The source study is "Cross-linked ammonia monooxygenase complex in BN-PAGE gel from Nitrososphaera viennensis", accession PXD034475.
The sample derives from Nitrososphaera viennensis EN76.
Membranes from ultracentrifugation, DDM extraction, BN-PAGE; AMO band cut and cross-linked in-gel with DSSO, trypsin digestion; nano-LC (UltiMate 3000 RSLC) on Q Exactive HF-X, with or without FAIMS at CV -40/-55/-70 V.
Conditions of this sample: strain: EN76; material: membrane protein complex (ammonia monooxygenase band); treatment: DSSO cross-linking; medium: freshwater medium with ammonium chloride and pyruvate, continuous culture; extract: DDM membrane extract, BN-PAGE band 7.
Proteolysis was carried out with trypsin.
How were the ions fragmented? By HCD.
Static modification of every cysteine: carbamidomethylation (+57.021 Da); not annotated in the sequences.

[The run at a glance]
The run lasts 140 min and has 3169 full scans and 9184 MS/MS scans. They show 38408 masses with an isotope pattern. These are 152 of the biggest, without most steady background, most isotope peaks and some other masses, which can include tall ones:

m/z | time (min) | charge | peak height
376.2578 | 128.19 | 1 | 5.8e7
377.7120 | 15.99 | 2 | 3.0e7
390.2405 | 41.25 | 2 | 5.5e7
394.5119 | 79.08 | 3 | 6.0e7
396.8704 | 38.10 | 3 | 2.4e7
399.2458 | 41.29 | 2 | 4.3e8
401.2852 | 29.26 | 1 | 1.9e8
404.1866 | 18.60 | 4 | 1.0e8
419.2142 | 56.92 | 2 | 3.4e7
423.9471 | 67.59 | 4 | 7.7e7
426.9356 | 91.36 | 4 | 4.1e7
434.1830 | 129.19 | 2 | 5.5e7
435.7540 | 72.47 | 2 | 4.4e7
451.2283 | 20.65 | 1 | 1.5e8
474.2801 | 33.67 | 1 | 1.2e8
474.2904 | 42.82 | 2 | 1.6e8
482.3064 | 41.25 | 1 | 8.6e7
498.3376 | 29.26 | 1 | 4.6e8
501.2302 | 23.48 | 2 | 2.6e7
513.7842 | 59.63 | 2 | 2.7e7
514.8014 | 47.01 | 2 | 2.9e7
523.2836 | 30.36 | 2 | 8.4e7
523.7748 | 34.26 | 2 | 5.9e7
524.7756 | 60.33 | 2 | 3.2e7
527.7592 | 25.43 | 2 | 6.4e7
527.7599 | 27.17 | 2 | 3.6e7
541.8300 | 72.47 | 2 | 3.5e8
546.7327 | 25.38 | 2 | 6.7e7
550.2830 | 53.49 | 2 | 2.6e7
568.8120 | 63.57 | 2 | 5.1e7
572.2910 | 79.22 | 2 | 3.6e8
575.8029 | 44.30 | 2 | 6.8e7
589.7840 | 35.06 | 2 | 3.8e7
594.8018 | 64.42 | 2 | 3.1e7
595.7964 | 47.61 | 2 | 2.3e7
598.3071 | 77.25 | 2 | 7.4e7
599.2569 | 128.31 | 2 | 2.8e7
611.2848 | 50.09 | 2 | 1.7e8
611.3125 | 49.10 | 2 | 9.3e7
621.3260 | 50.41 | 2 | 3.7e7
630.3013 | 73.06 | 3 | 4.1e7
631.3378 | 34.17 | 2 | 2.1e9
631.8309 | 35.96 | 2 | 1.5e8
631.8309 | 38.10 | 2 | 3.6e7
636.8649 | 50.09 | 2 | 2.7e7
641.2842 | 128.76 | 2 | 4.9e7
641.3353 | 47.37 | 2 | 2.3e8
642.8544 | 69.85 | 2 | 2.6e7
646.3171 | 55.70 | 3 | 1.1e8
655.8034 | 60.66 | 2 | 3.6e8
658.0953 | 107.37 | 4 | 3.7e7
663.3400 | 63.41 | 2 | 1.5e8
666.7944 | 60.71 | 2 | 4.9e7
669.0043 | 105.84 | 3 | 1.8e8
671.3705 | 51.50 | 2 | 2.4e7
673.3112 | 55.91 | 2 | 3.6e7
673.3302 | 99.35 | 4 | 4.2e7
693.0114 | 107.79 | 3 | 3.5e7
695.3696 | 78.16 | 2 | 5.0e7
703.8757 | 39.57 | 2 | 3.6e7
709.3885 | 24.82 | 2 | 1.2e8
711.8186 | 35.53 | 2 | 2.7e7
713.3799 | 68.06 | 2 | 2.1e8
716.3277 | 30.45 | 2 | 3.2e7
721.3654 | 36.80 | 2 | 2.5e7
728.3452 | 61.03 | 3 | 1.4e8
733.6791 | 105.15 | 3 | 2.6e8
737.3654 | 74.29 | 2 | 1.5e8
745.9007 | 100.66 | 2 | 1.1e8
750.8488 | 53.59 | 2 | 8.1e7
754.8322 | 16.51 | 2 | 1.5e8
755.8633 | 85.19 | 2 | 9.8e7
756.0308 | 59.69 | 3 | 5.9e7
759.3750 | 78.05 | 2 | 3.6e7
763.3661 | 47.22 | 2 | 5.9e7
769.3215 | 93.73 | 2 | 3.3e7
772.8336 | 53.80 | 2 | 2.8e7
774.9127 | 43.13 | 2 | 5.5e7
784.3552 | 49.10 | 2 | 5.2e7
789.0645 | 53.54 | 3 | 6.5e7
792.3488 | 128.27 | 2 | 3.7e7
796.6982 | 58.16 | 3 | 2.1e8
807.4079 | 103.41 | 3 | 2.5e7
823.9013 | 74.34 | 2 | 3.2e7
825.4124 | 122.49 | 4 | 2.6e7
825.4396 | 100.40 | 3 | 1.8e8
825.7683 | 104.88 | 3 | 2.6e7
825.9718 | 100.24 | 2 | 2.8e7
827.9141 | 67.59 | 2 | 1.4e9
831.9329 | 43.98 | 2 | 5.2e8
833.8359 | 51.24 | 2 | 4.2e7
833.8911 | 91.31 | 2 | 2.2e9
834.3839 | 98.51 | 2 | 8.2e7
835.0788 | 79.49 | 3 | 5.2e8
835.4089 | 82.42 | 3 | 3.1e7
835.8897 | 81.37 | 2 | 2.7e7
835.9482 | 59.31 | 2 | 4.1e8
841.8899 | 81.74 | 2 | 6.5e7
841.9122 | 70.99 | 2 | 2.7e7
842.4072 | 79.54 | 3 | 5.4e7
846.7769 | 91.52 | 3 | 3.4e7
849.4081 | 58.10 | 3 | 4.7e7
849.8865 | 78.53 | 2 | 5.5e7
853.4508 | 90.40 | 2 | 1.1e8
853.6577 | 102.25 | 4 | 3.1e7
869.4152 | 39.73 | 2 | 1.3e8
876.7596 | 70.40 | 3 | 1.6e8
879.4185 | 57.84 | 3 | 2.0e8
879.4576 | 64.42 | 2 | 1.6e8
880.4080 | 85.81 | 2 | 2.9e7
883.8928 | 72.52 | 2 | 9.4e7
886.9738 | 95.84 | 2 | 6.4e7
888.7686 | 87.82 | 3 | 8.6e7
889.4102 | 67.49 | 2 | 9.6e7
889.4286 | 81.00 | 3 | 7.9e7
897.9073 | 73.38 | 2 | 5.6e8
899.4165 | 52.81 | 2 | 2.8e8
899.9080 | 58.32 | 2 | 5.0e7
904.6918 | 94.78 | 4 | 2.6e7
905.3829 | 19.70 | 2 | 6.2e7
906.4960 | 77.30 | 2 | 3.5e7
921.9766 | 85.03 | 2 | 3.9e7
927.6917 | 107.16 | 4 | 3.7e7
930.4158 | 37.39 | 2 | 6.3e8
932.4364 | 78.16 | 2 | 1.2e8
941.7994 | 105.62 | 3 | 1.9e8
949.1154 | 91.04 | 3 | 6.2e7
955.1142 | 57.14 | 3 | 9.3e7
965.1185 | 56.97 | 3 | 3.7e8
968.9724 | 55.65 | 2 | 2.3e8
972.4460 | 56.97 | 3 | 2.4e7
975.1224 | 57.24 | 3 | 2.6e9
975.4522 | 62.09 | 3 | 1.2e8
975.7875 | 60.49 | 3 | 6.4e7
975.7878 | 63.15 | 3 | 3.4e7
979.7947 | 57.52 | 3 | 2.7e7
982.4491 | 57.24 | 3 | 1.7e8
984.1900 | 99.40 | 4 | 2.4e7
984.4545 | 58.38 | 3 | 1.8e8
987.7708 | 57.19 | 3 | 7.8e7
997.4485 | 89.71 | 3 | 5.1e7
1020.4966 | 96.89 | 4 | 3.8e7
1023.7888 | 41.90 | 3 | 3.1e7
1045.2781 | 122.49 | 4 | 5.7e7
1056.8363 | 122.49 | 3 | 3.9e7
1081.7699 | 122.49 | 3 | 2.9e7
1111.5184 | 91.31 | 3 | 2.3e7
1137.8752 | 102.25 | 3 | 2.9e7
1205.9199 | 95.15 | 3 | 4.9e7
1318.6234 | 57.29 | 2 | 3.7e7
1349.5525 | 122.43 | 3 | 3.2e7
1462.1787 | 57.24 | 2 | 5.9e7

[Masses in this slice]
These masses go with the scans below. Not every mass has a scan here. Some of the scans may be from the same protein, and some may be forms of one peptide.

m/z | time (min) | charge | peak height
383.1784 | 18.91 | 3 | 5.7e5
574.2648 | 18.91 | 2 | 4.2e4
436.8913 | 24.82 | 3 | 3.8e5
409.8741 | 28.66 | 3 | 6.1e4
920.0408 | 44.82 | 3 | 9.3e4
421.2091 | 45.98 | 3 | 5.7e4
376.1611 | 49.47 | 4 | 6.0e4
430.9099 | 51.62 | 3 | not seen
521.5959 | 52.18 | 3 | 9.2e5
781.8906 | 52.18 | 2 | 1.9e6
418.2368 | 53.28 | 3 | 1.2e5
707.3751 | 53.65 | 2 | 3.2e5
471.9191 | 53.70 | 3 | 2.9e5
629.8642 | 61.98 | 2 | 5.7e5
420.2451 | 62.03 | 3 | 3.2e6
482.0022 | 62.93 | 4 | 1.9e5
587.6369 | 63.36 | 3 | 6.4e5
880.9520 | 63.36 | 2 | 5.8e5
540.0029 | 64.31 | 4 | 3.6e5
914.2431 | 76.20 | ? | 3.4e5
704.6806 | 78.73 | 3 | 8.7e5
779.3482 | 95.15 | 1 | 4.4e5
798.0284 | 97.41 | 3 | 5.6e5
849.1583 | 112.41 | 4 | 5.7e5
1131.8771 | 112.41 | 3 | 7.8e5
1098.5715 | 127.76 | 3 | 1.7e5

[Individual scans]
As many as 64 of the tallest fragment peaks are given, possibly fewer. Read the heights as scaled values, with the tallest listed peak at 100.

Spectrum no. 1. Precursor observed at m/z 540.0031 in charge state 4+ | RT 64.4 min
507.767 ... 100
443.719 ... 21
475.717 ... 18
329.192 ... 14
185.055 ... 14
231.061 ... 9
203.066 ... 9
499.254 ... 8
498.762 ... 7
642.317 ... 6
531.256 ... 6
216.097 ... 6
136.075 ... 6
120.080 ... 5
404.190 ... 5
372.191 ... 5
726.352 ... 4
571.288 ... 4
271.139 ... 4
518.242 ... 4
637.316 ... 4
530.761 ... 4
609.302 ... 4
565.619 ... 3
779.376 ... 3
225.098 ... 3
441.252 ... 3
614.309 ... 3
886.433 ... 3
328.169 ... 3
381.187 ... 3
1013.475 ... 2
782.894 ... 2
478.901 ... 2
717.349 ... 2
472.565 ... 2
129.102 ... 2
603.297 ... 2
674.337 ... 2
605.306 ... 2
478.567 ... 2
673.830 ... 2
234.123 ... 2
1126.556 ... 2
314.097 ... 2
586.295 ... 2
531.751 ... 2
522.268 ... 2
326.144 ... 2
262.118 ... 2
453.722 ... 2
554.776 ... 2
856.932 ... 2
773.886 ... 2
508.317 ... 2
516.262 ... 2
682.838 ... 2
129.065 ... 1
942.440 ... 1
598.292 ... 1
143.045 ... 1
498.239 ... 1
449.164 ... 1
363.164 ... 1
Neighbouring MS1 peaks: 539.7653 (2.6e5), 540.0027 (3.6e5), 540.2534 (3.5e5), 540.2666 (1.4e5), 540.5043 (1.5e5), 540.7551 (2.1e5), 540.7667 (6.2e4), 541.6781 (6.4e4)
Matched peaks: imm F (120.08); imm Y (136.08); a2 (203.07); b2 (231.06); y5++ (271.14); b3-H2O (314.10); int SHT (326.14); y3 (329.19); int TNF (363.16); y7-H2O++ (381.19); y9-H2O++ (498.24); y14+++ (522.27); y10-H2O++ (554.78); y15+++ (571.29); y11-H2O++ (605.31); y16+++ (609.30); y11++ (614.31); y6 (642.32); y12-H2O++ (673.83); y12-H2O++ isotope (674.34); y12++ (682.84); y13-H2O++ (717.35); y13++ (726.35); y14-H2O++ (773.89); y7 (779.38); y14++ (782.89); y8 (942.44); y9 (1013.48); y10 (1126.56)
Putative peptide: DDTNFLSHTLAYHTPDGPR (confidence 0.99)

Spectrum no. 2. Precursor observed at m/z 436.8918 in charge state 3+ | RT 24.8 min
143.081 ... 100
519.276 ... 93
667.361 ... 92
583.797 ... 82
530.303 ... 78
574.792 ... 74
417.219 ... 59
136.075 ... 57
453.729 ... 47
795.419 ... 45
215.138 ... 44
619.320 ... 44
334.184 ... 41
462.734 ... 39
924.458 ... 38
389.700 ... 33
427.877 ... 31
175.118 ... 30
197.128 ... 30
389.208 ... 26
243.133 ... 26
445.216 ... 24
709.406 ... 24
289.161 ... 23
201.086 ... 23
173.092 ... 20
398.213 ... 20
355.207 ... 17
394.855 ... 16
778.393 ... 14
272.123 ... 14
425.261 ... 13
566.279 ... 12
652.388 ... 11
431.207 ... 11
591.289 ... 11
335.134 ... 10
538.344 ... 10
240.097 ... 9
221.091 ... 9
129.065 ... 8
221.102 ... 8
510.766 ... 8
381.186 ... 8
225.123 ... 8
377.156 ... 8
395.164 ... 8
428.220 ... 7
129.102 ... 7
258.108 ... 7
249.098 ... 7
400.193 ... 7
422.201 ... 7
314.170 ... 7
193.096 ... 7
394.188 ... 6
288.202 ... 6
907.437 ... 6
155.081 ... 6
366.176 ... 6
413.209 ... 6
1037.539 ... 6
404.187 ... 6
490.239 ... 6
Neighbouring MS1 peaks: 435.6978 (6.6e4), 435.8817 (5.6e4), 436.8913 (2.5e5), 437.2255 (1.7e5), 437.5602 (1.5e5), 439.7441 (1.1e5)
Matched peaks: b2 (143.08); int AE-CO (173.09); y1 (175.12); int AE (201.09); int EL-CO (215.14); int EL-H2O (225.12); int EQ-H2O (240.10); int EL (243.13); int EQ (258.11); b3 (272.12); y2 (289.16); int AEL (314.17); y5++ (334.18); int EQH-H2O (377.16); b7-H2O++ (381.19); y6-NH3++ (389.70); int EQH (395.16); y6++ (398.21); y3-NH3 (400.19); y3 (417.22); y7-H2O++ (453.73); y7++ (462.73); y8++ (519.28); y4 (530.30); y9-H2O++ (574.79); y9++ (583.80); y10++ (619.32); y5 (667.36); y6-NH3 (778.39); y6 (795.42); y7-NH3 (907.44); y7 (924.46); y8 (1037.54)
Putative peptide: AAELEQHLQNR (confidence 0.99)

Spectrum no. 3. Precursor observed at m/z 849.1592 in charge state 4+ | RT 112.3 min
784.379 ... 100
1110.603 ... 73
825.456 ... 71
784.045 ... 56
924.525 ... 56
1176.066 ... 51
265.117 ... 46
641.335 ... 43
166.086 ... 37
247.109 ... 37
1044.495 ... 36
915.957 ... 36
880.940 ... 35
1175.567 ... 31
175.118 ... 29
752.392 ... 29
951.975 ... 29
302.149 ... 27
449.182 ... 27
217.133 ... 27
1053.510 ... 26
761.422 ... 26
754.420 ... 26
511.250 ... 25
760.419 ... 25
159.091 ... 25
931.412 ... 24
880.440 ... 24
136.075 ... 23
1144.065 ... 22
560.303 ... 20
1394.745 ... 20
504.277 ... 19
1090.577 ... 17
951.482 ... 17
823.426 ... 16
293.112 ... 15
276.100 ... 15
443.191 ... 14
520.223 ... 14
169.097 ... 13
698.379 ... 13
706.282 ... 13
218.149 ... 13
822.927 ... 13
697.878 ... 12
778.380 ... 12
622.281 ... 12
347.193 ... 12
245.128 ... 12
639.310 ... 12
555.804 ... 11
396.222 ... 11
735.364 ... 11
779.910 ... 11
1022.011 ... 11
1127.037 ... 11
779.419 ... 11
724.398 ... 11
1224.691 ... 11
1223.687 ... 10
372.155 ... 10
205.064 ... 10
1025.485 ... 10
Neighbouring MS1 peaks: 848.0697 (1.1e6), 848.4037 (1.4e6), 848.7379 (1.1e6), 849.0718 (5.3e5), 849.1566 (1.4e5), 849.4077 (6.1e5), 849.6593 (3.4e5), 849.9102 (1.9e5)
Matched peaks: imm Y (136.08); imm W (159.09); int PA (169.10); y1 (175.12); int GM(+15.99) (205.06); int PF-CO (217.13); int PF (245.13); a2 (265.12); int GM(+15.99)A (276.10); b2 (293.11); int PFG (302.15); b3-H2O (372.16); int PALN (396.22); b4-H2O (443.19); int PFGM(+15.99) (449.18); y4 (504.28); int PALND (511.25); int PFGM(+15.99)A (520.22); y9++ (555.80); y5 (641.34); y12++ (697.88); y12++ isotope (698.38); y6 (754.42); y21+++ (784.05); y21+++ isotope (784.38); y14++ (822.93); y14++ isotope (823.43); y7 (825.46); y15++ (880.44); y15++ isotope (880.94); y16++ (915.96); y8 (924.53); b9 (931.41); y17++ (951.48); y17++ isotope (951.98); b10 (1044.50); y19++ (1053.51); y9 (1110.60); y20++ (1127.04); y21++ (1175.57); y21++ isotope (1176.07); y10 (1223.69); y10 isotope (1224.69); y12 (1394.75)
Putative peptide: EYPALNDAGLPFGM(+15.99)AADSYGNIWVALHTIDR (confidence 0.99)

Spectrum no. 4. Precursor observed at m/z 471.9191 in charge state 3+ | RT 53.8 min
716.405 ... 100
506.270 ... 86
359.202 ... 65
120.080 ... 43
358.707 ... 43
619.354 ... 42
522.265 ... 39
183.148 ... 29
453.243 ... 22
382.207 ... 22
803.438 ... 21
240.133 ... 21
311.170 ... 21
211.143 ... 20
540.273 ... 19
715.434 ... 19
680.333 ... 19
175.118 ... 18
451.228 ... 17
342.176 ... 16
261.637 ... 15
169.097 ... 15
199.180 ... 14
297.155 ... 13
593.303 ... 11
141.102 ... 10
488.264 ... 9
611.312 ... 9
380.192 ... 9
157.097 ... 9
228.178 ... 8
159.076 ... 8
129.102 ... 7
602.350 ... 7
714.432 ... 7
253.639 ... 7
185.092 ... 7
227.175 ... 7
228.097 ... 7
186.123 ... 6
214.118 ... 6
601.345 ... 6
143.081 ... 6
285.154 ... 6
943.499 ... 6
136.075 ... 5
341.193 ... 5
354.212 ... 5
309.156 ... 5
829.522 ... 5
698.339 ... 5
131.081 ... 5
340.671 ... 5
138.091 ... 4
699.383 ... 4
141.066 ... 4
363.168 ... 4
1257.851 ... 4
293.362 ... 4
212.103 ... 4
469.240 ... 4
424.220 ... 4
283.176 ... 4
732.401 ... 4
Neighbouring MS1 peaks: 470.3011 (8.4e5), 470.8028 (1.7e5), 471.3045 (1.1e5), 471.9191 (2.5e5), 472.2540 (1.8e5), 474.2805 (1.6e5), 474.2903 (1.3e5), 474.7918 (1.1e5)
Matched peaks: imm F (120.08); int AS-CO (131.08); int AS-H2O (141.07); a2 (141.10); int AA (143.08); int SP-CO (157.10); int AS (159.08); b2 (169.10); y1 (175.12); int PL-CO (183.15); int SP (185.09); int PL (211.14); int AAA (214.12); b3 (240.13); y4++ (253.64); a4 (283.18); int AAAA (285.15); b4 (311.17); y3-H2O (341.19); y3-NH3 (342.18); a5 (354.21); y6++ (358.71); y3 (359.20); b5 (382.21); b6 (453.24); y4-H2O (488.26); y4 (506.27); b7-H2O (522.27); b7 (540.27); b8-H2O (593.30); y5-H2O (601.35); b8 (611.31); y5 (619.35); b9-H2O (680.33); b9 (698.34); y6-NH3 (699.38); y6 (716.41); y7 (803.44); y9-H2O (943.50)
Putative peptide: PAAAAASASPLFPSR (confidence 0.99)

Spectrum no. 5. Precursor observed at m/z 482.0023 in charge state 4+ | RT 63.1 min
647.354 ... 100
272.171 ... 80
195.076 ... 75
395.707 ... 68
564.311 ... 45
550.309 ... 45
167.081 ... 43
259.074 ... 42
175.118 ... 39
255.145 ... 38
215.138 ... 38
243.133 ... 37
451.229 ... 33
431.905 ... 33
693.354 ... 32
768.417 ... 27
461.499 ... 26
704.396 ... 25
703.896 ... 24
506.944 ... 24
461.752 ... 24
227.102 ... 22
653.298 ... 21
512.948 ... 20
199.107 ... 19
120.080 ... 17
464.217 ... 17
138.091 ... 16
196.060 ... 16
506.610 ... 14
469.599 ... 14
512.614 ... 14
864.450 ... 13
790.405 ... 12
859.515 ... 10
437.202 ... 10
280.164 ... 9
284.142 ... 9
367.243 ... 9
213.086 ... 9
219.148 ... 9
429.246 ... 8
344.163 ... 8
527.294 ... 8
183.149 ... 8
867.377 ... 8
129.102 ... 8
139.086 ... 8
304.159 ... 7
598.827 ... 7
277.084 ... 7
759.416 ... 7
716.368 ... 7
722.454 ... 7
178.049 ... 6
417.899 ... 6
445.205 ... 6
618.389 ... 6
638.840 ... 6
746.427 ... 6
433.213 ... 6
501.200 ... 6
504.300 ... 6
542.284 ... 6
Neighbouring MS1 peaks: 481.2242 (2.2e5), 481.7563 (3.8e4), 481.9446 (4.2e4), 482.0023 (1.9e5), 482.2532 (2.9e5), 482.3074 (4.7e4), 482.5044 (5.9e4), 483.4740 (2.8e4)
Matched peaks: imm F (120.08); y1 (175.12); int PE-CO (199.11); b2-CH4SO (213.09); int IE-CO (215.14); int PE (227.10); int IE (243.13); b2-H2O (259.07); b2 (277.08); y2 (304.16); int PLR (367.24); y6++ (395.71); y10+++ (431.91); y3-H2O (433.21); y3 (451.23); y11+++ (469.60); b4-H2O (501.20); int PLRH (504.30); y12+++ (512.61); y12+++ isotope (512.95); y8++ (542.28); y13+++ (550.31); y4 (564.31); y9++ (598.83); y10-NH3++ (638.84); y10++ (647.35); y5 (693.35); y11++ (703.90); y11++ isotope (704.40); y12-H2O++ (759.42); y12++ (768.42); y6 (790.41)
Putative peptide: EM(+15.99)IELPLRHPEIFER (confidence 0.99)

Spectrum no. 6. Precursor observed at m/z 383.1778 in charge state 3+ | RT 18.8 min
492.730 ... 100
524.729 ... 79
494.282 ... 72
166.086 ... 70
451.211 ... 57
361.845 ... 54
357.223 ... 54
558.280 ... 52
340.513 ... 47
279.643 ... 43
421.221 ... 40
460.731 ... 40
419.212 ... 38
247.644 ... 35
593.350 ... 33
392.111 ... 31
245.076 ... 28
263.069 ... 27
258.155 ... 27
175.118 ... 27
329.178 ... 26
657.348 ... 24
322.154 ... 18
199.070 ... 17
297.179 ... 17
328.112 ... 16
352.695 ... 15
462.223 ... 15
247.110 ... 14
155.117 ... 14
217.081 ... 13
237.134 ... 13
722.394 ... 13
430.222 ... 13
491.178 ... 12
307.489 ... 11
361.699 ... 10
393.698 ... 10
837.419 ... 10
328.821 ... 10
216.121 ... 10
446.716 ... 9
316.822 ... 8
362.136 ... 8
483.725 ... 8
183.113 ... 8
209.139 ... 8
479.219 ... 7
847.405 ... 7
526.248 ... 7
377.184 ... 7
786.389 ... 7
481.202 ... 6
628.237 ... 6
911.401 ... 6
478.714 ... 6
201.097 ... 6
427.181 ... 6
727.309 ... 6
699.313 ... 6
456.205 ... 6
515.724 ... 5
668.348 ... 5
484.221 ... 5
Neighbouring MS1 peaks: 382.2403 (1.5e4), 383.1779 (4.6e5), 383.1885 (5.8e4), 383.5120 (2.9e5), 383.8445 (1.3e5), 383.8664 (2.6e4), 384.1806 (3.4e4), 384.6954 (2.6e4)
Matched peaks: y1 (175.12); b2-CH4SO (183.11); b2 (247.11); y4-CH4SO++ (247.64); y2-CH4SO (258.16); y4++ (279.64); y5-CH4SO++ (297.18); y2 (322.15); y5++ (329.18); y3-CH4SO (357.22); y6-CH4SO++ (361.70); p-CH4SO+++ (361.85); b3 (362.14); int M(+15.99)DE (392.11); y6++ (393.70); y7-CH4SO++ (419.21); y3 (421.22); b4-CH4SO (427.18); y7++ (451.21); int DEVH (481.20); b4 (491.18); y8-CH4SO++ (492.73); y4-CH4SO (494.28); y8-H2O++ (515.72); y8++ (524.73); b5-CH4SO (526.25); y4 (558.28); y5-CH4SO (593.35); y5 (657.35); a6 (699.31); y6-CH4SO (722.39); b6 (727.31); y6 (786.39); y7-CH4SO (837.42)
Putative peptide: VM(+15.99)DEVHVM(+15.99)R (confidence 0.99)

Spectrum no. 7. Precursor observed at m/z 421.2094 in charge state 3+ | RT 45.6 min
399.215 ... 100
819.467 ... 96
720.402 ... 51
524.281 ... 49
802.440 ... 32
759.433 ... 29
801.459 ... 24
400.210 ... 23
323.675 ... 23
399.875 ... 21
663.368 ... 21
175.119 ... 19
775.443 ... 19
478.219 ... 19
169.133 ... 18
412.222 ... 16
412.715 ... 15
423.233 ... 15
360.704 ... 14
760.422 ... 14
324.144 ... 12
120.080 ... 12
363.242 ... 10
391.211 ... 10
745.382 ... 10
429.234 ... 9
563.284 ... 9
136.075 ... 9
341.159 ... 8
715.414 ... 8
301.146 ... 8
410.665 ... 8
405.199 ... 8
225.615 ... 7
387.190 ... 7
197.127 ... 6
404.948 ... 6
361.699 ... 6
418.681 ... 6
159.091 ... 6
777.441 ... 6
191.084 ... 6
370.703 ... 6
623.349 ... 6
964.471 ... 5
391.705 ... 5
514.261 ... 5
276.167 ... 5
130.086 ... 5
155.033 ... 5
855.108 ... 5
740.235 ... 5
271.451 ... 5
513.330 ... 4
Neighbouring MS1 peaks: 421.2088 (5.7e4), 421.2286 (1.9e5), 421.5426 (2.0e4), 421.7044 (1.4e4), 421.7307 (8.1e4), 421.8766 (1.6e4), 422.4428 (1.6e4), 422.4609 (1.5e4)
Matched peaks: imm F (120.08); imm W (159.09); y1 (175.12); a2 (191.08); y2 (276.17); b3-CH4SO (341.16); y6++ (360.70); p-CH4SO+++ (399.88); p-CH4SO+++ isotope (400.21); y3 (423.23); y7++ (429.23); b4-CH4SO (478.22); y4 (524.28); y5 (623.35); y6 (720.40)
Putative peptide: M(+15.99)AWHPVTFTR (confidence 0.98)

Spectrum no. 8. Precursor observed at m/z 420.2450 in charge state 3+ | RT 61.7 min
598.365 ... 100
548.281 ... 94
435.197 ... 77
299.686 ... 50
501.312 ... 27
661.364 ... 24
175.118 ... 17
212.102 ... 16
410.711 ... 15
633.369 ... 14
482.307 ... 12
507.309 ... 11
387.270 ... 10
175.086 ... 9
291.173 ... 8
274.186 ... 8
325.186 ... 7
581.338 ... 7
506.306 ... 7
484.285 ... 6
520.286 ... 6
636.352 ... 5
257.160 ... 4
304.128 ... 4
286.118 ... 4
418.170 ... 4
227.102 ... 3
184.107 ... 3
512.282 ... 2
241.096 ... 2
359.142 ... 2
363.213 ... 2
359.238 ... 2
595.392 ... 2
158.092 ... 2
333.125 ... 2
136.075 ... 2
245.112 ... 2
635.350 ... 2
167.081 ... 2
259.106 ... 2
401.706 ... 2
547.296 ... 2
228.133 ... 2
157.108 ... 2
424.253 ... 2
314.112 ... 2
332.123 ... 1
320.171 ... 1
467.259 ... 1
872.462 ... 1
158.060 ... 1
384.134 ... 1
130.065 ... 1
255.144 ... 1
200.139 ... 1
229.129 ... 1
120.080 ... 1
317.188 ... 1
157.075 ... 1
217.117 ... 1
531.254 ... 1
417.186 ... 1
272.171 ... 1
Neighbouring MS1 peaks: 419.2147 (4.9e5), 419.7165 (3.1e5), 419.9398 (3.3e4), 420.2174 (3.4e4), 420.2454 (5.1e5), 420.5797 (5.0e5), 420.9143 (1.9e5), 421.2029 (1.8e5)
Matched peaks: imm Y (136.08); y1-H2O (157.11); y1-NH3 (158.09); y1 (175.12); int PN-CO (184.11); int NI-CO (200.14); int PN (212.10); int NI (228.13); y2-NH3 (257.16); y2 (274.19); y5-NH3++ (291.17); y5++ (299.69); b2 (320.17); int IPN (325.19); y3 (387.27); b3-H2O (417.19); b3-NH3 (418.17); int PNIV (424.25); b3 (435.20); y4-NH3 (484.29); y4 (501.31); a4 (520.29); b4-NH3 (531.25); b4 (548.28); y5-NH3 (581.34); y5 (598.37); a5 (633.37); b5 (661.36); b7 (872.46)
Putative peptide: RYDLIPNIVR (confidence 0.99)

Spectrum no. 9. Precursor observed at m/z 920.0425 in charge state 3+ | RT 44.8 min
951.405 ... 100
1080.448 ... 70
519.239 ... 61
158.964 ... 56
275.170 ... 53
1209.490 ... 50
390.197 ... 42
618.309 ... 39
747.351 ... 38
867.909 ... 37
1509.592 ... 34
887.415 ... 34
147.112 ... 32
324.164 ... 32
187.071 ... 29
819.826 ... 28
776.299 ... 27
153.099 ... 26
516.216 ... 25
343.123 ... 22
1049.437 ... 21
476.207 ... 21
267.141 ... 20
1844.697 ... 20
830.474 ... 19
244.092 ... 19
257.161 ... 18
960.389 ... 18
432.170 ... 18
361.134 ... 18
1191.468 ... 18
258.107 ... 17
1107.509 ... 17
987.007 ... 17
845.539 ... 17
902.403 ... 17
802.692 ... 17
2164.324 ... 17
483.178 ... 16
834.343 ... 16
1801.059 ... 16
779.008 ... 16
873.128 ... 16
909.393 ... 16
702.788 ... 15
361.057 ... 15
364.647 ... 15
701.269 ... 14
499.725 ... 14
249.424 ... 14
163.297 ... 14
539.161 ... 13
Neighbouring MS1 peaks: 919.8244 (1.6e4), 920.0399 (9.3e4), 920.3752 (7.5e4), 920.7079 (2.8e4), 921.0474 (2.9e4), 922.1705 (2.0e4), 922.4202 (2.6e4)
Matched peaks: y1 (147.11); b2 (187.07); int DQ (244.09); y2-H2O (257.16); int GEA (258.11); y2 (275.17); b4-H2O (343.12); b4 (361.13); y3 (390.20); b5 (432.17); y8++ (476.21); y4 (519.24); y5 (618.31); y6 (747.35); b9 (776.30); y15++ (819.83); y8 (951.41); b11-H2O (960.39); b12 (1049.44); y9 (1080.45); y10-H2O (1191.47); y10 (1209.49); y14 (1509.59)
Putative peptide: ADSSASGEATTAAEGGGEEEGM(+15.99)EVEDQK (confidence 0.99)

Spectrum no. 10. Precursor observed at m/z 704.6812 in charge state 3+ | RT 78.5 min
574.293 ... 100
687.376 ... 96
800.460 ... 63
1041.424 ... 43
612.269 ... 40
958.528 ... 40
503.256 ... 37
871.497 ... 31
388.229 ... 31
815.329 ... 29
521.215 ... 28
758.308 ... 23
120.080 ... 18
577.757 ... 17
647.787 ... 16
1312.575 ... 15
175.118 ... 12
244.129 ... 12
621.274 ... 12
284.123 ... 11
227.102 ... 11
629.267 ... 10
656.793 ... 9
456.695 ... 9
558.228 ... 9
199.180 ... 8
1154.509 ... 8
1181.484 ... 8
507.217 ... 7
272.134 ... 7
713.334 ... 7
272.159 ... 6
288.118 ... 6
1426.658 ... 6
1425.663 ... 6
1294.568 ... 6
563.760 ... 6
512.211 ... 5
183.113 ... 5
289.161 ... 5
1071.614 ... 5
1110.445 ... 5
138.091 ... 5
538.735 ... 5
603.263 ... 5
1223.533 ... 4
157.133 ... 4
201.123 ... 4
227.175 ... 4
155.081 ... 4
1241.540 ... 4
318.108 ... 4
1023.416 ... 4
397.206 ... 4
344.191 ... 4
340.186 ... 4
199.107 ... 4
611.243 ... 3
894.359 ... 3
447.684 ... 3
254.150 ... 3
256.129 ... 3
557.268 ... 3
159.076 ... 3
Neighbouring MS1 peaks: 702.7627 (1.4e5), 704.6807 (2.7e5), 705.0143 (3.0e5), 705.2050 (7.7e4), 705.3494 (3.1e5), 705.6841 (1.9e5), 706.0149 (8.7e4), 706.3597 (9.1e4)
Matched peaks: imm F (120.08); int GP (155.08); int SA (159.08); y1 (175.12); int LS-H2O (183.11); int PE-CO (199.11); int LI-CO (199.18); int LS (201.12); int PE (227.10); int LI (227.18); int LSA-H2O (254.15); y2-NH3 (272.13); int LSA (272.16); int EGP (284.12); y2 (289.16); int PEL (340.19); y6++ (344.19); y3 (388.23); int GPEL (397.21); b9++ (456.70); y4 (503.26); b10-H2O++ (512.21); b10++ (521.22); y5-NH3 (557.27); b5 (558.23); y5 (574.29); b11++ (577.76); b12-H2O++ (612.27); b12++ (621.27); b6 (629.27); b13-H2O++ (647.79); b13++ (656.79); y6 (687.38); b14++ (713.33); b7 (758.31); y7 (800.46); b8 (815.33); y8 (871.50); y9 (958.53); b10-H2O (1023.42); b10 (1041.42); y10 (1071.61); b11 (1154.51); b12-H2O (1223.53); b12 (1241.54); b13-H2O (1294.57); b13 (1312.58); b14 (1425.66); b14 isotope (1426.66)
Putative peptide: FSGHEAEGPELSALIADVNR (confidence 0.99)

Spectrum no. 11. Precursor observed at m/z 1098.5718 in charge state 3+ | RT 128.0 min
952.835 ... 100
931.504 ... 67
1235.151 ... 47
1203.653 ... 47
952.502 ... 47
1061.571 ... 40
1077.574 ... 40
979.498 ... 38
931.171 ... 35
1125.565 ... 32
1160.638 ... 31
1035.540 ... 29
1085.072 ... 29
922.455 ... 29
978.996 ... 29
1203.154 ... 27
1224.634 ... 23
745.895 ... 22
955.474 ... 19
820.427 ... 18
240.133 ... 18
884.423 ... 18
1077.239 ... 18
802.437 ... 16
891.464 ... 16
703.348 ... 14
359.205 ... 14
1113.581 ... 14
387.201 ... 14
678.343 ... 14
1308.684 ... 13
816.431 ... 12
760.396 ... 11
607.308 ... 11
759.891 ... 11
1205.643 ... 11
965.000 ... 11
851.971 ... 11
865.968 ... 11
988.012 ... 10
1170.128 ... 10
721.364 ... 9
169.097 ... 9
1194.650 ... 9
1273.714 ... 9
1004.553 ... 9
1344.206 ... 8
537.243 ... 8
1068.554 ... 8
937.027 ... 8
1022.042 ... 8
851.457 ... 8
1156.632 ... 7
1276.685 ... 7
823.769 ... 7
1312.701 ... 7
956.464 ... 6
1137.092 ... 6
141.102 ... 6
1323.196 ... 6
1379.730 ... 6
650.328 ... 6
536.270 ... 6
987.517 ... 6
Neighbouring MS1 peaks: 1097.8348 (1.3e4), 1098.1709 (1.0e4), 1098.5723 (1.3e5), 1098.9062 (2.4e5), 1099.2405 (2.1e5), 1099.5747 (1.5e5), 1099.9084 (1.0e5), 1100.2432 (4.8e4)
Matched peaks: y6++ (359.21); y13-NH3++ (745.90); y10 (1224.63); y23++ (1323.20)
Putative peptide: SEVYIGFNLYPTFSAPAVLEVLKSLADRR and a potassium ion in place of a proton (+37.956 Da), position not fixed by the fragments (confidence 0.40) / EALFSAAAVLARDGVSIAHASYTQSTRLCAR selected as M+1 (confidence 0.05)
More than one sequence is compatible with the scan.

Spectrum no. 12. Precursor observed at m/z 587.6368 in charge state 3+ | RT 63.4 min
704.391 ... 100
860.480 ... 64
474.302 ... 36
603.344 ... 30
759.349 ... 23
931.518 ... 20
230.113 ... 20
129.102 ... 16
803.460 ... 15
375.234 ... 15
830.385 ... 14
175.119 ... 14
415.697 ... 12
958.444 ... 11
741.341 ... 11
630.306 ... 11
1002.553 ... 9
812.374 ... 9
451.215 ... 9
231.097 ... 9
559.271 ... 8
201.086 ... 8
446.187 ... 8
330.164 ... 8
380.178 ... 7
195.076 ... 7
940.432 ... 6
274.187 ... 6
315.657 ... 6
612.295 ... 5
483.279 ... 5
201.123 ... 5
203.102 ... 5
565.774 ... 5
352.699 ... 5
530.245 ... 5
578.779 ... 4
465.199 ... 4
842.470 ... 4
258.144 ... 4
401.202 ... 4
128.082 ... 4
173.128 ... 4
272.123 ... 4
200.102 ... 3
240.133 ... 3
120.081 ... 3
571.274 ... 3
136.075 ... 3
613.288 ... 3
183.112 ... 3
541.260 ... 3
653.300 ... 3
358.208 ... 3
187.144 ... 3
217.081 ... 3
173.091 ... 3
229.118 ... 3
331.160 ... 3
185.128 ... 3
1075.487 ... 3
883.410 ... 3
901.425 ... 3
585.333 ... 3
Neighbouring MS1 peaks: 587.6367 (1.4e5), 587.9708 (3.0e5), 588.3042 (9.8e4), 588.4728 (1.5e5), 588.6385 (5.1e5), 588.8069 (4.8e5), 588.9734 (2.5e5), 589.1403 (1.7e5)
Matched peaks: int AE-CO (173.09); int VT-CO (173.13); y1 (175.12); int VT-H2O (183.11); int IA (185.13); int AAG (200.10); int AE (201.09); int VT (201.12); int TE-CO (203.10); int TD (217.08); int DI (229.12); b2 (230.11); int TE (231.10); int GVT-H2O (240.13); int GVT (258.14); int AEA (272.12); y2 (274.19); int TDI (330.16); b3 (331.16); y6++ (352.70); y3-NH3 (358.21); y3 (375.23); int TDIA (401.20); b4 (446.19); y4 (474.30); b5-H2O (541.26); b5 (559.27); y5-H2O (585.33); y5 (603.34); b6-H2O (612.30); b6 (630.31); y6 (704.39); b7-H2O (741.34); b7 (759.35); y7 (803.46); b8-H2O (812.37); b8 (830.39); y8-H2O (842.47); y8 (860.48); b9-H2O (883.41); b9 (901.43); y9 (931.52); b10-H2O (940.43); b10 (958.44); y10 (1002.55)
Putative peptide: TQTDIAEAAGVTEVTVR (confidence 0.99)

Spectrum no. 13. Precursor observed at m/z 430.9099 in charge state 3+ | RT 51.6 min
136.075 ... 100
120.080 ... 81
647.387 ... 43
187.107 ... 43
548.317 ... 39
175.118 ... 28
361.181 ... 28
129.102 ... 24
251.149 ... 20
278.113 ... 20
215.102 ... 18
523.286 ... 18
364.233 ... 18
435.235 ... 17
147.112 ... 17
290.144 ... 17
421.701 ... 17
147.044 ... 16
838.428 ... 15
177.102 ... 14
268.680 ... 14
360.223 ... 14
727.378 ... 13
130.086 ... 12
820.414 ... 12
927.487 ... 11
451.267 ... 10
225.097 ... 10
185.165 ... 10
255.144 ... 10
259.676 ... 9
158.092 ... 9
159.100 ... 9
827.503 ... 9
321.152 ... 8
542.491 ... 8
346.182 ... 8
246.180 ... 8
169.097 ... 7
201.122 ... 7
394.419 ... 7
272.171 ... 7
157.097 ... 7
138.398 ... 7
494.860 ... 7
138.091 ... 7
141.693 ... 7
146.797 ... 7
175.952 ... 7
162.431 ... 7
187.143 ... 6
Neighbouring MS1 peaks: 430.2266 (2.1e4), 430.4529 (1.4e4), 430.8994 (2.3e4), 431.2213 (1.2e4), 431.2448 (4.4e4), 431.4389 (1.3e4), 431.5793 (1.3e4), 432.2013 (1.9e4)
Matched peaks: imm F (120.08); y1-H2O (129.10); y1-NH3 (130.09); imm Y (136.08); y1 (147.11); y2 (246.18); y3 (360.22); b3 (364.23); b4 (451.27); y4 (523.29); y6 (727.38); y8 (927.49)
Putative peptide: LIHSIGFYNVK (confidence 0.99)

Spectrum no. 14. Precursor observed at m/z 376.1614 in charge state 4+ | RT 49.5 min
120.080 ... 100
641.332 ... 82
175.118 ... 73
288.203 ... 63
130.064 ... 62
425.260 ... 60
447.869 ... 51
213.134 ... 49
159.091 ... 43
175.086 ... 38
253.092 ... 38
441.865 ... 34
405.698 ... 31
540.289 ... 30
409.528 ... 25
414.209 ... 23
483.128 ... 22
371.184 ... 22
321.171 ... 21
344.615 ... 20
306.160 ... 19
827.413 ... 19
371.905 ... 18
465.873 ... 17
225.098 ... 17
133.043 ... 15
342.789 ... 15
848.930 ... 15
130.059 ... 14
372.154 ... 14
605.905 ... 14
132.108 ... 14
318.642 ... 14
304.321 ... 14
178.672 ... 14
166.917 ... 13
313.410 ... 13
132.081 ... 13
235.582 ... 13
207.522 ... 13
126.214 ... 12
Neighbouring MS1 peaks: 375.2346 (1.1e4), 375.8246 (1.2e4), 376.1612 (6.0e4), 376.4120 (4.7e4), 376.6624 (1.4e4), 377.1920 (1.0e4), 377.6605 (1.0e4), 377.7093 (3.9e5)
Matched peaks: imm F (120.08); a1 (133.04); imm W (159.09); y1 (175.12); y3++ (213.13); int DH-CO (225.10); int DH (253.09); y2 (288.20); y5++ (321.17); y8+++ (371.18); p-NH3++++ (371.91); p-NH3++++ isotope (372.15); y6-NH3++ (405.70); y9+++ (409.53); y6++ (414.21); y3 (425.26); y10+++ (447.87); y4 (540.29); y5 (641.33); y6 (827.41)
Putative peptide: CDDHFWTDHLR (confidence 0.99)

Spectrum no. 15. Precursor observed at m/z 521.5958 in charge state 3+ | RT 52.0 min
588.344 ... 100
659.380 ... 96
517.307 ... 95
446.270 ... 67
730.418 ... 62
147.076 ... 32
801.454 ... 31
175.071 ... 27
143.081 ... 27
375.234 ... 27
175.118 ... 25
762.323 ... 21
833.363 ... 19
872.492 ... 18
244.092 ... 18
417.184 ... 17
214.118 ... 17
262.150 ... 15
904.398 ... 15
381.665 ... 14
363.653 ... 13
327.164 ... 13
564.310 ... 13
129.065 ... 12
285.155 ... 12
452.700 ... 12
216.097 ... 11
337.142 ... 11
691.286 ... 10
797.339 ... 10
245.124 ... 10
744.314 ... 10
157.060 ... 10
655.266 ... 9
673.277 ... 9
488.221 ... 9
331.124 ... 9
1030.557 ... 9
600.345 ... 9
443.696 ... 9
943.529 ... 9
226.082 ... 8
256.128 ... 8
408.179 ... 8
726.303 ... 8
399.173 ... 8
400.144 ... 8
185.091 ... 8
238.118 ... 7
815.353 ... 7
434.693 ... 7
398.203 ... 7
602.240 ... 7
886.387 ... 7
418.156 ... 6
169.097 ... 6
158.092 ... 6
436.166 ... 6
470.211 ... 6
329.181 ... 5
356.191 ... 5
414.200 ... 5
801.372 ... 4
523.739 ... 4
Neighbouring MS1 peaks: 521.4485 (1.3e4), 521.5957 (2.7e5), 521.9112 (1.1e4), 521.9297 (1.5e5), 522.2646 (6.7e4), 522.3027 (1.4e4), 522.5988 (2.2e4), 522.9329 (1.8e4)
Matched peaks: int AA (143.08); a2 (147.08); b2-H2O (157.06); y1-NH3 (158.09); b2 (175.07); y1 (175.12); int SP (185.09); int AAA (214.12); int PSA-H2O (238.12); b3-H2O (244.09); y2-NH3 (245.12); int PSA (256.13); y2 (262.15); int AAAA (285.16); int PSAA (327.16); b4-H2O (331.12); y3 (375.23); int PSAAA (398.20); b5-H2O (418.16); b5 (436.17); y4 (446.27); y5 (517.31); y13++ (564.31); y6 (588.34); b7-H2O (602.24); y7 (659.38); b8-H2O (673.28); b8 (691.29); y8 (730.42); b9-H2O (744.31); b9 (762.32); y9 (801.45); b10-H2O (815.35); b10 (833.36); y10 (872.49); b11-H2O (886.39); b11 (904.40); y11 (943.53); y12 (1030.56)
Putative peptide: SSSSSPSAAAAAAAAISR (confidence 0.99)

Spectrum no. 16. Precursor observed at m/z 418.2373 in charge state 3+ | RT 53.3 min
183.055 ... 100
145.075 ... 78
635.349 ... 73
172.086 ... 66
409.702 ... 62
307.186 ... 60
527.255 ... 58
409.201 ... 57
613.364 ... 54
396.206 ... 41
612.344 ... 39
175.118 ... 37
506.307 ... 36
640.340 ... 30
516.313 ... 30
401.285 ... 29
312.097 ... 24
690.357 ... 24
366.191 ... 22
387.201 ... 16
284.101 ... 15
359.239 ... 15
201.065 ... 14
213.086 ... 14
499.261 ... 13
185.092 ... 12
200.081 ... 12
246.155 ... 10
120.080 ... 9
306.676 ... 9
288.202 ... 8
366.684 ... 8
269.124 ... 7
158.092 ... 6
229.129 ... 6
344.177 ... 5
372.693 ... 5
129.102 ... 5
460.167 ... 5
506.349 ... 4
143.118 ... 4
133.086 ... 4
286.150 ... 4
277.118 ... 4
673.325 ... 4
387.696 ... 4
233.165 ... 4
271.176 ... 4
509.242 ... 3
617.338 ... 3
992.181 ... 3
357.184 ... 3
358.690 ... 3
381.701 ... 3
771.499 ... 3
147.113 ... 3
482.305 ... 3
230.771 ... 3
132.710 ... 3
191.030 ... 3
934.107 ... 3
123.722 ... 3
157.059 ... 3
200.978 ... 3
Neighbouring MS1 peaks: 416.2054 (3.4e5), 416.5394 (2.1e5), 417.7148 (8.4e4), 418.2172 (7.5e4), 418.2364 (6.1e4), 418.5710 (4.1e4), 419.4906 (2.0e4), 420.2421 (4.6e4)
Matched peaks: y1-NH3 (158.09); y1 (175.12); b2-NH3 (269.12); y2-NH3 (271.18); b2 (286.15); y2 (288.20); y5++ (307.19); y3 (401.29); a5 (499.26); b5-H2O (509.24); y4 (516.31); b5 (527.26); a6 (612.34); y5 (613.36); b6 (640.34)
Putative peptide: ERPSGIPDILR (confidence 0.99)

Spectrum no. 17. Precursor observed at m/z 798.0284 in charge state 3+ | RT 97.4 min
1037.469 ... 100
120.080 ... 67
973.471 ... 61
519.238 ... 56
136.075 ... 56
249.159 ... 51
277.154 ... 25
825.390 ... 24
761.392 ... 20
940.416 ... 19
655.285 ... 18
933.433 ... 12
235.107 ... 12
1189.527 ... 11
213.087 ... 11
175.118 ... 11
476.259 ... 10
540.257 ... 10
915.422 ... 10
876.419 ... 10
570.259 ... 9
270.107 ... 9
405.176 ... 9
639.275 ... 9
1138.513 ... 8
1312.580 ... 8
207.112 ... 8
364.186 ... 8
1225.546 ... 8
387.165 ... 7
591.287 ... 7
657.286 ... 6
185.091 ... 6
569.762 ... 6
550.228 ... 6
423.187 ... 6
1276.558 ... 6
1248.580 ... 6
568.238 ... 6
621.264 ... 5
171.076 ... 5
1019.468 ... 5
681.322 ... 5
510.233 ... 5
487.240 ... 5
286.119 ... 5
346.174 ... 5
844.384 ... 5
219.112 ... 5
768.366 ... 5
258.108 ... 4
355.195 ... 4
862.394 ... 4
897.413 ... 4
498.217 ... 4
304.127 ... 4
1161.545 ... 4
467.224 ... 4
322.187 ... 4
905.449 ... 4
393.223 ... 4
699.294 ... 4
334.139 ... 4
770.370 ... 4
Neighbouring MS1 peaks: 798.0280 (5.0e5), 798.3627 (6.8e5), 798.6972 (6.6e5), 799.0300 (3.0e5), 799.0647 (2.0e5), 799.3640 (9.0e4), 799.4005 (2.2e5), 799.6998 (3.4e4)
Matched peaks: imm F (120.08); imm Y (136.08); y1 (175.12); int PD-CO (185.09); int SF-CO (207.11); int PD (213.09); int AF (219.11); int SF (235.11); a2 (249.16); int PDG (270.11); b2 (277.15); y2 (322.19); b3-H2O (346.17); b3 (364.19); y3 (393.22); int SFST (423.19); y4-CH4SO (476.26); y9-CH4SO++ (487.24); int PDGID (498.22); y9-H2O++ (510.23); y9++ (519.24); y4 (540.26); y10++ (569.76); y5-CH4SO (591.29); y5 (655.29); b6-H2O (681.32); y7-CH4SO (761.39); y6 (768.37); y7 (825.39); b7-H2O (844.38); b7 (862.39); y8-CH4SO (876.42); b8-H2O (915.42); b8 (933.43); y8 (940.42); y9-CH4SO (973.47); y9 (1037.47); y10 (1138.51); y11-CH4SO (1161.55); y11 (1225.55); y12-CH4SO (1248.58); y12 (1312.58)
Putative peptide: IYSFSTYAFSSTPDGIDM(+15.99)AFR (confidence 0.99)

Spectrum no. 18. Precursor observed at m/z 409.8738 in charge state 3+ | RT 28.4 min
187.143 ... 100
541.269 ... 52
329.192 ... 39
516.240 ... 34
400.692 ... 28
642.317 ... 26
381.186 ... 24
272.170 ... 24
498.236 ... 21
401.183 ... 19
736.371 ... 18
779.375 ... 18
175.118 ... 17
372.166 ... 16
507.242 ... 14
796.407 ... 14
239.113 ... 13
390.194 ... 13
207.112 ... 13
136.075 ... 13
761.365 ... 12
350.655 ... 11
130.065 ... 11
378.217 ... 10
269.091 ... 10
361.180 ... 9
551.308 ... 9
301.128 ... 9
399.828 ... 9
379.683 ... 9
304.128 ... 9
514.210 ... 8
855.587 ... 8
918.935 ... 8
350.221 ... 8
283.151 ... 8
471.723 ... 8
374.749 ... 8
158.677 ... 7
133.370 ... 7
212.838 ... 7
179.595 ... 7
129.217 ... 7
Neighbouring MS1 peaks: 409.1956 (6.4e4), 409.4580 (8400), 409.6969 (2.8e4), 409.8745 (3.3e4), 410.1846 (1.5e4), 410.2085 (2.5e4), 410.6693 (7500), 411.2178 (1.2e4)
Relative to scan 1, the neutral mass is about 929.38 Da lighter. Shared peaks include that scan's y3, y6 and y7.
Matched peaks: imm Y (136.08); y1 (175.12); a2 (187.14); int HT (239.11); y2 (272.17); int YH (301.13); y3 (329.19); int AYH (372.17); y7-H2O++ (381.19); y7++ (390.19); y8++ (471.72); y9-H2O++ (498.24); y9++ (507.24); y5 (541.27); y6 (642.32); y7-H2O (761.37); y7 (779.38)
Putative peptide: TLAYHTPDGPR (confidence 0.99)

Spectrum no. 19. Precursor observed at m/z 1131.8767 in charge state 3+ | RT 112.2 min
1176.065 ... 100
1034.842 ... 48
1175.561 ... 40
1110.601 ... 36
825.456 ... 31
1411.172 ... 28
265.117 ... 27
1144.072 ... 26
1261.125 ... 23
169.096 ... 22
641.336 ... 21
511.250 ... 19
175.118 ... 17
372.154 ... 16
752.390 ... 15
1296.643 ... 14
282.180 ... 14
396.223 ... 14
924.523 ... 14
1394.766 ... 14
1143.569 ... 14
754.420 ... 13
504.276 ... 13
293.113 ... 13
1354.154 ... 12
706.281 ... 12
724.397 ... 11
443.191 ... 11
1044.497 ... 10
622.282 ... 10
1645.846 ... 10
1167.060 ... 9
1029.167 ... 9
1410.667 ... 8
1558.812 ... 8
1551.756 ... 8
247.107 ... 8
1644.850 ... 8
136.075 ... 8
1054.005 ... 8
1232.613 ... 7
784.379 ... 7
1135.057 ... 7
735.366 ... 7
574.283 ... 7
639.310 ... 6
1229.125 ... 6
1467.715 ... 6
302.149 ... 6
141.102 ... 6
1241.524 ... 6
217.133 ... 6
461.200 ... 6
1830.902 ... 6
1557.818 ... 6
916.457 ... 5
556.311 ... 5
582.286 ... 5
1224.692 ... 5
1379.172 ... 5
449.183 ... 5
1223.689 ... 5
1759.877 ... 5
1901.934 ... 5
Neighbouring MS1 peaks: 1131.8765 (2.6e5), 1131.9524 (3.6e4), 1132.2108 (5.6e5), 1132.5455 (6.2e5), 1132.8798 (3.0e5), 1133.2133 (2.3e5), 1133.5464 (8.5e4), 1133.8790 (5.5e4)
The same neutral mass as scan 3, at another charge and at about the same time. Recurring here: that scan's y5, y6, y7, y8, y9, y10, y12 and y21++.
Matched peaks: imm Y (136.08); y1 (175.12); a2 (265.12); int PAL (282.18); b2 (293.11); int PFG (302.15); b3-H2O (372.15); int PALN (396.22); b4-H2O (443.19); int PFGM(+15.99) (449.18); b4 (461.20); y4 (504.28); int PALND (511.25); b5 (574.28); int PALNDA (582.29); y5 (641.34); y6 (754.42); y7 (825.46); y8 (924.52); b10 (1044.50); y9 (1110.60); y21-CH4SO++ (1143.57); y21-CH4SO++ isotope (1144.07); y21-NH3++ (1167.06); y21++ (1175.56); y21++ isotope (1176.07); y10 (1223.69); y10 isotope (1224.69); y12 (1394.77); y26++ (1410.67); y13 (1557.82); y13 isotope (1558.81); y14 (1644.85); y14 isotope (1645.85); y15 (1759.88); y16 (1830.90); y17 (1901.93)
Putative peptide: EYPALNDAGLPFGM(+15.99)AADSYGNIWVALHTIDR (confidence 0.99)

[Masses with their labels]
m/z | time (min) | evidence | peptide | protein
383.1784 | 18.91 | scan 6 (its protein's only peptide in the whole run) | VM(+15.99)DEVHVM(+15.99)R | gatE (rests on one peptide)
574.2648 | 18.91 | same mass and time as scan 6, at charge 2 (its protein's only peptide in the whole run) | VM(+15.99)DEVHVM(+15.99)R | gatE (rests on one peptide)
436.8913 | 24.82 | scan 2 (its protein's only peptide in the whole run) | AAELEQHLQNR | Peptidase M3A/M3B catalytic domain-containing protein (A0A060HN31) (rests on one peptide)
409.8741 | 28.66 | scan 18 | TLAYHTPDGPR | sdhA
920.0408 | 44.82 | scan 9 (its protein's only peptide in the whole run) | ADSSASGEATTAAEGGGEEEGM(+15.99)EVEDQK | ecr (rests on one peptide)
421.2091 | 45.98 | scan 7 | M(+15.99)AWHPVTFTR | sdhA
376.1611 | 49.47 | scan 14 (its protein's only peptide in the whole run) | CDDHFWTDHLR | prf (rests on one peptide)
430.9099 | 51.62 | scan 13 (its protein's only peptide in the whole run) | LIHSIGFYNVK | nth (rests on one peptide)
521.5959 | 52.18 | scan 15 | SSSSSPSAAAAAAAAISR | dppC
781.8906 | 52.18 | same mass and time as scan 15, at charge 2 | SSSSSPSAAAAAAAAISR | dppC
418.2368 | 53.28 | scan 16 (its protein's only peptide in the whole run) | ERPSGIPDILR | xpf (rests on one peptide)
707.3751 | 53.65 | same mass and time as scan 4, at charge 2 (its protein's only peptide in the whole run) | PAAAAASASPLFPSR | ftsY (rests on one peptide)
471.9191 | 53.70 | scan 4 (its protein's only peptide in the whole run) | PAAAAASASPLFPSR | ftsY (rests on one peptide)
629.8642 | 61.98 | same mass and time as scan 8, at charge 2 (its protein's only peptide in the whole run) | RYDLIPNIVR | LemA family protein (A0A060HLB9) (rests on one peptide)
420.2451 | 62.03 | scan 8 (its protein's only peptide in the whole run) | RYDLIPNIVR | LemA family protein (A0A060HLB9) (rests on one peptide)
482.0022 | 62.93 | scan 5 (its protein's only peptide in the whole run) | EM(+15.99)IELPLRHPEIFER | cdc48-5 (rests on one peptide)
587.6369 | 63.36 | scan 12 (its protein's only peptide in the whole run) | TQTDIAEAAGVTEVTVR | tfb3 (rests on one peptide)
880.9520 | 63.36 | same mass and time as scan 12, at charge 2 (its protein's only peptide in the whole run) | TQTDIAEAAGVTEVTVR | tfb3 (rests on one peptide)
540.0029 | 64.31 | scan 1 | DDTNFLSHTLAYHTPDGPR | sdhA
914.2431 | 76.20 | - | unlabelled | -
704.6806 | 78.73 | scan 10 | FSGHEAEGPELSALIADVNR | tRNA (guanine(46)-N(7))-methyltransferase (A0A060HKM2)
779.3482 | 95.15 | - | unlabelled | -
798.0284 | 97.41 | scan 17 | IYSFSTYAFSSTPDGIDM(+15.99)AFR | sdhA
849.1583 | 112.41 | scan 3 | EYPALNDAGLPFGM(+15.99)AADSYGNIWVALHTIDR | Copper resistance protein CopC/CopD (A0A060HR63)
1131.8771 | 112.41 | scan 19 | EYPALNDAGLPFGM(+15.99)AADSYGNIWVALHTIDR | Copper resistance protein CopC/CopD (A0A060HR63)
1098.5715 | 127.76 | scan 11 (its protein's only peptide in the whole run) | SEVYIGFNLYPTFSAPAVLEVLKSLADRR and a potassium ion in place of a proton (+37.956 Da), position not fixed by the fragments (only a guess) | Putative transcriptional regulator TrmB (A0A060HF82), if the peptide is right (rests on one peptide)

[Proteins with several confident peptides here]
- Scans 1, 7, 17 and 18: 4 peptides of succinate dehydrogenase (sdhA, A0A060HMQ1). These scans cover residues 201-221 and 534-562 of its 570 residues.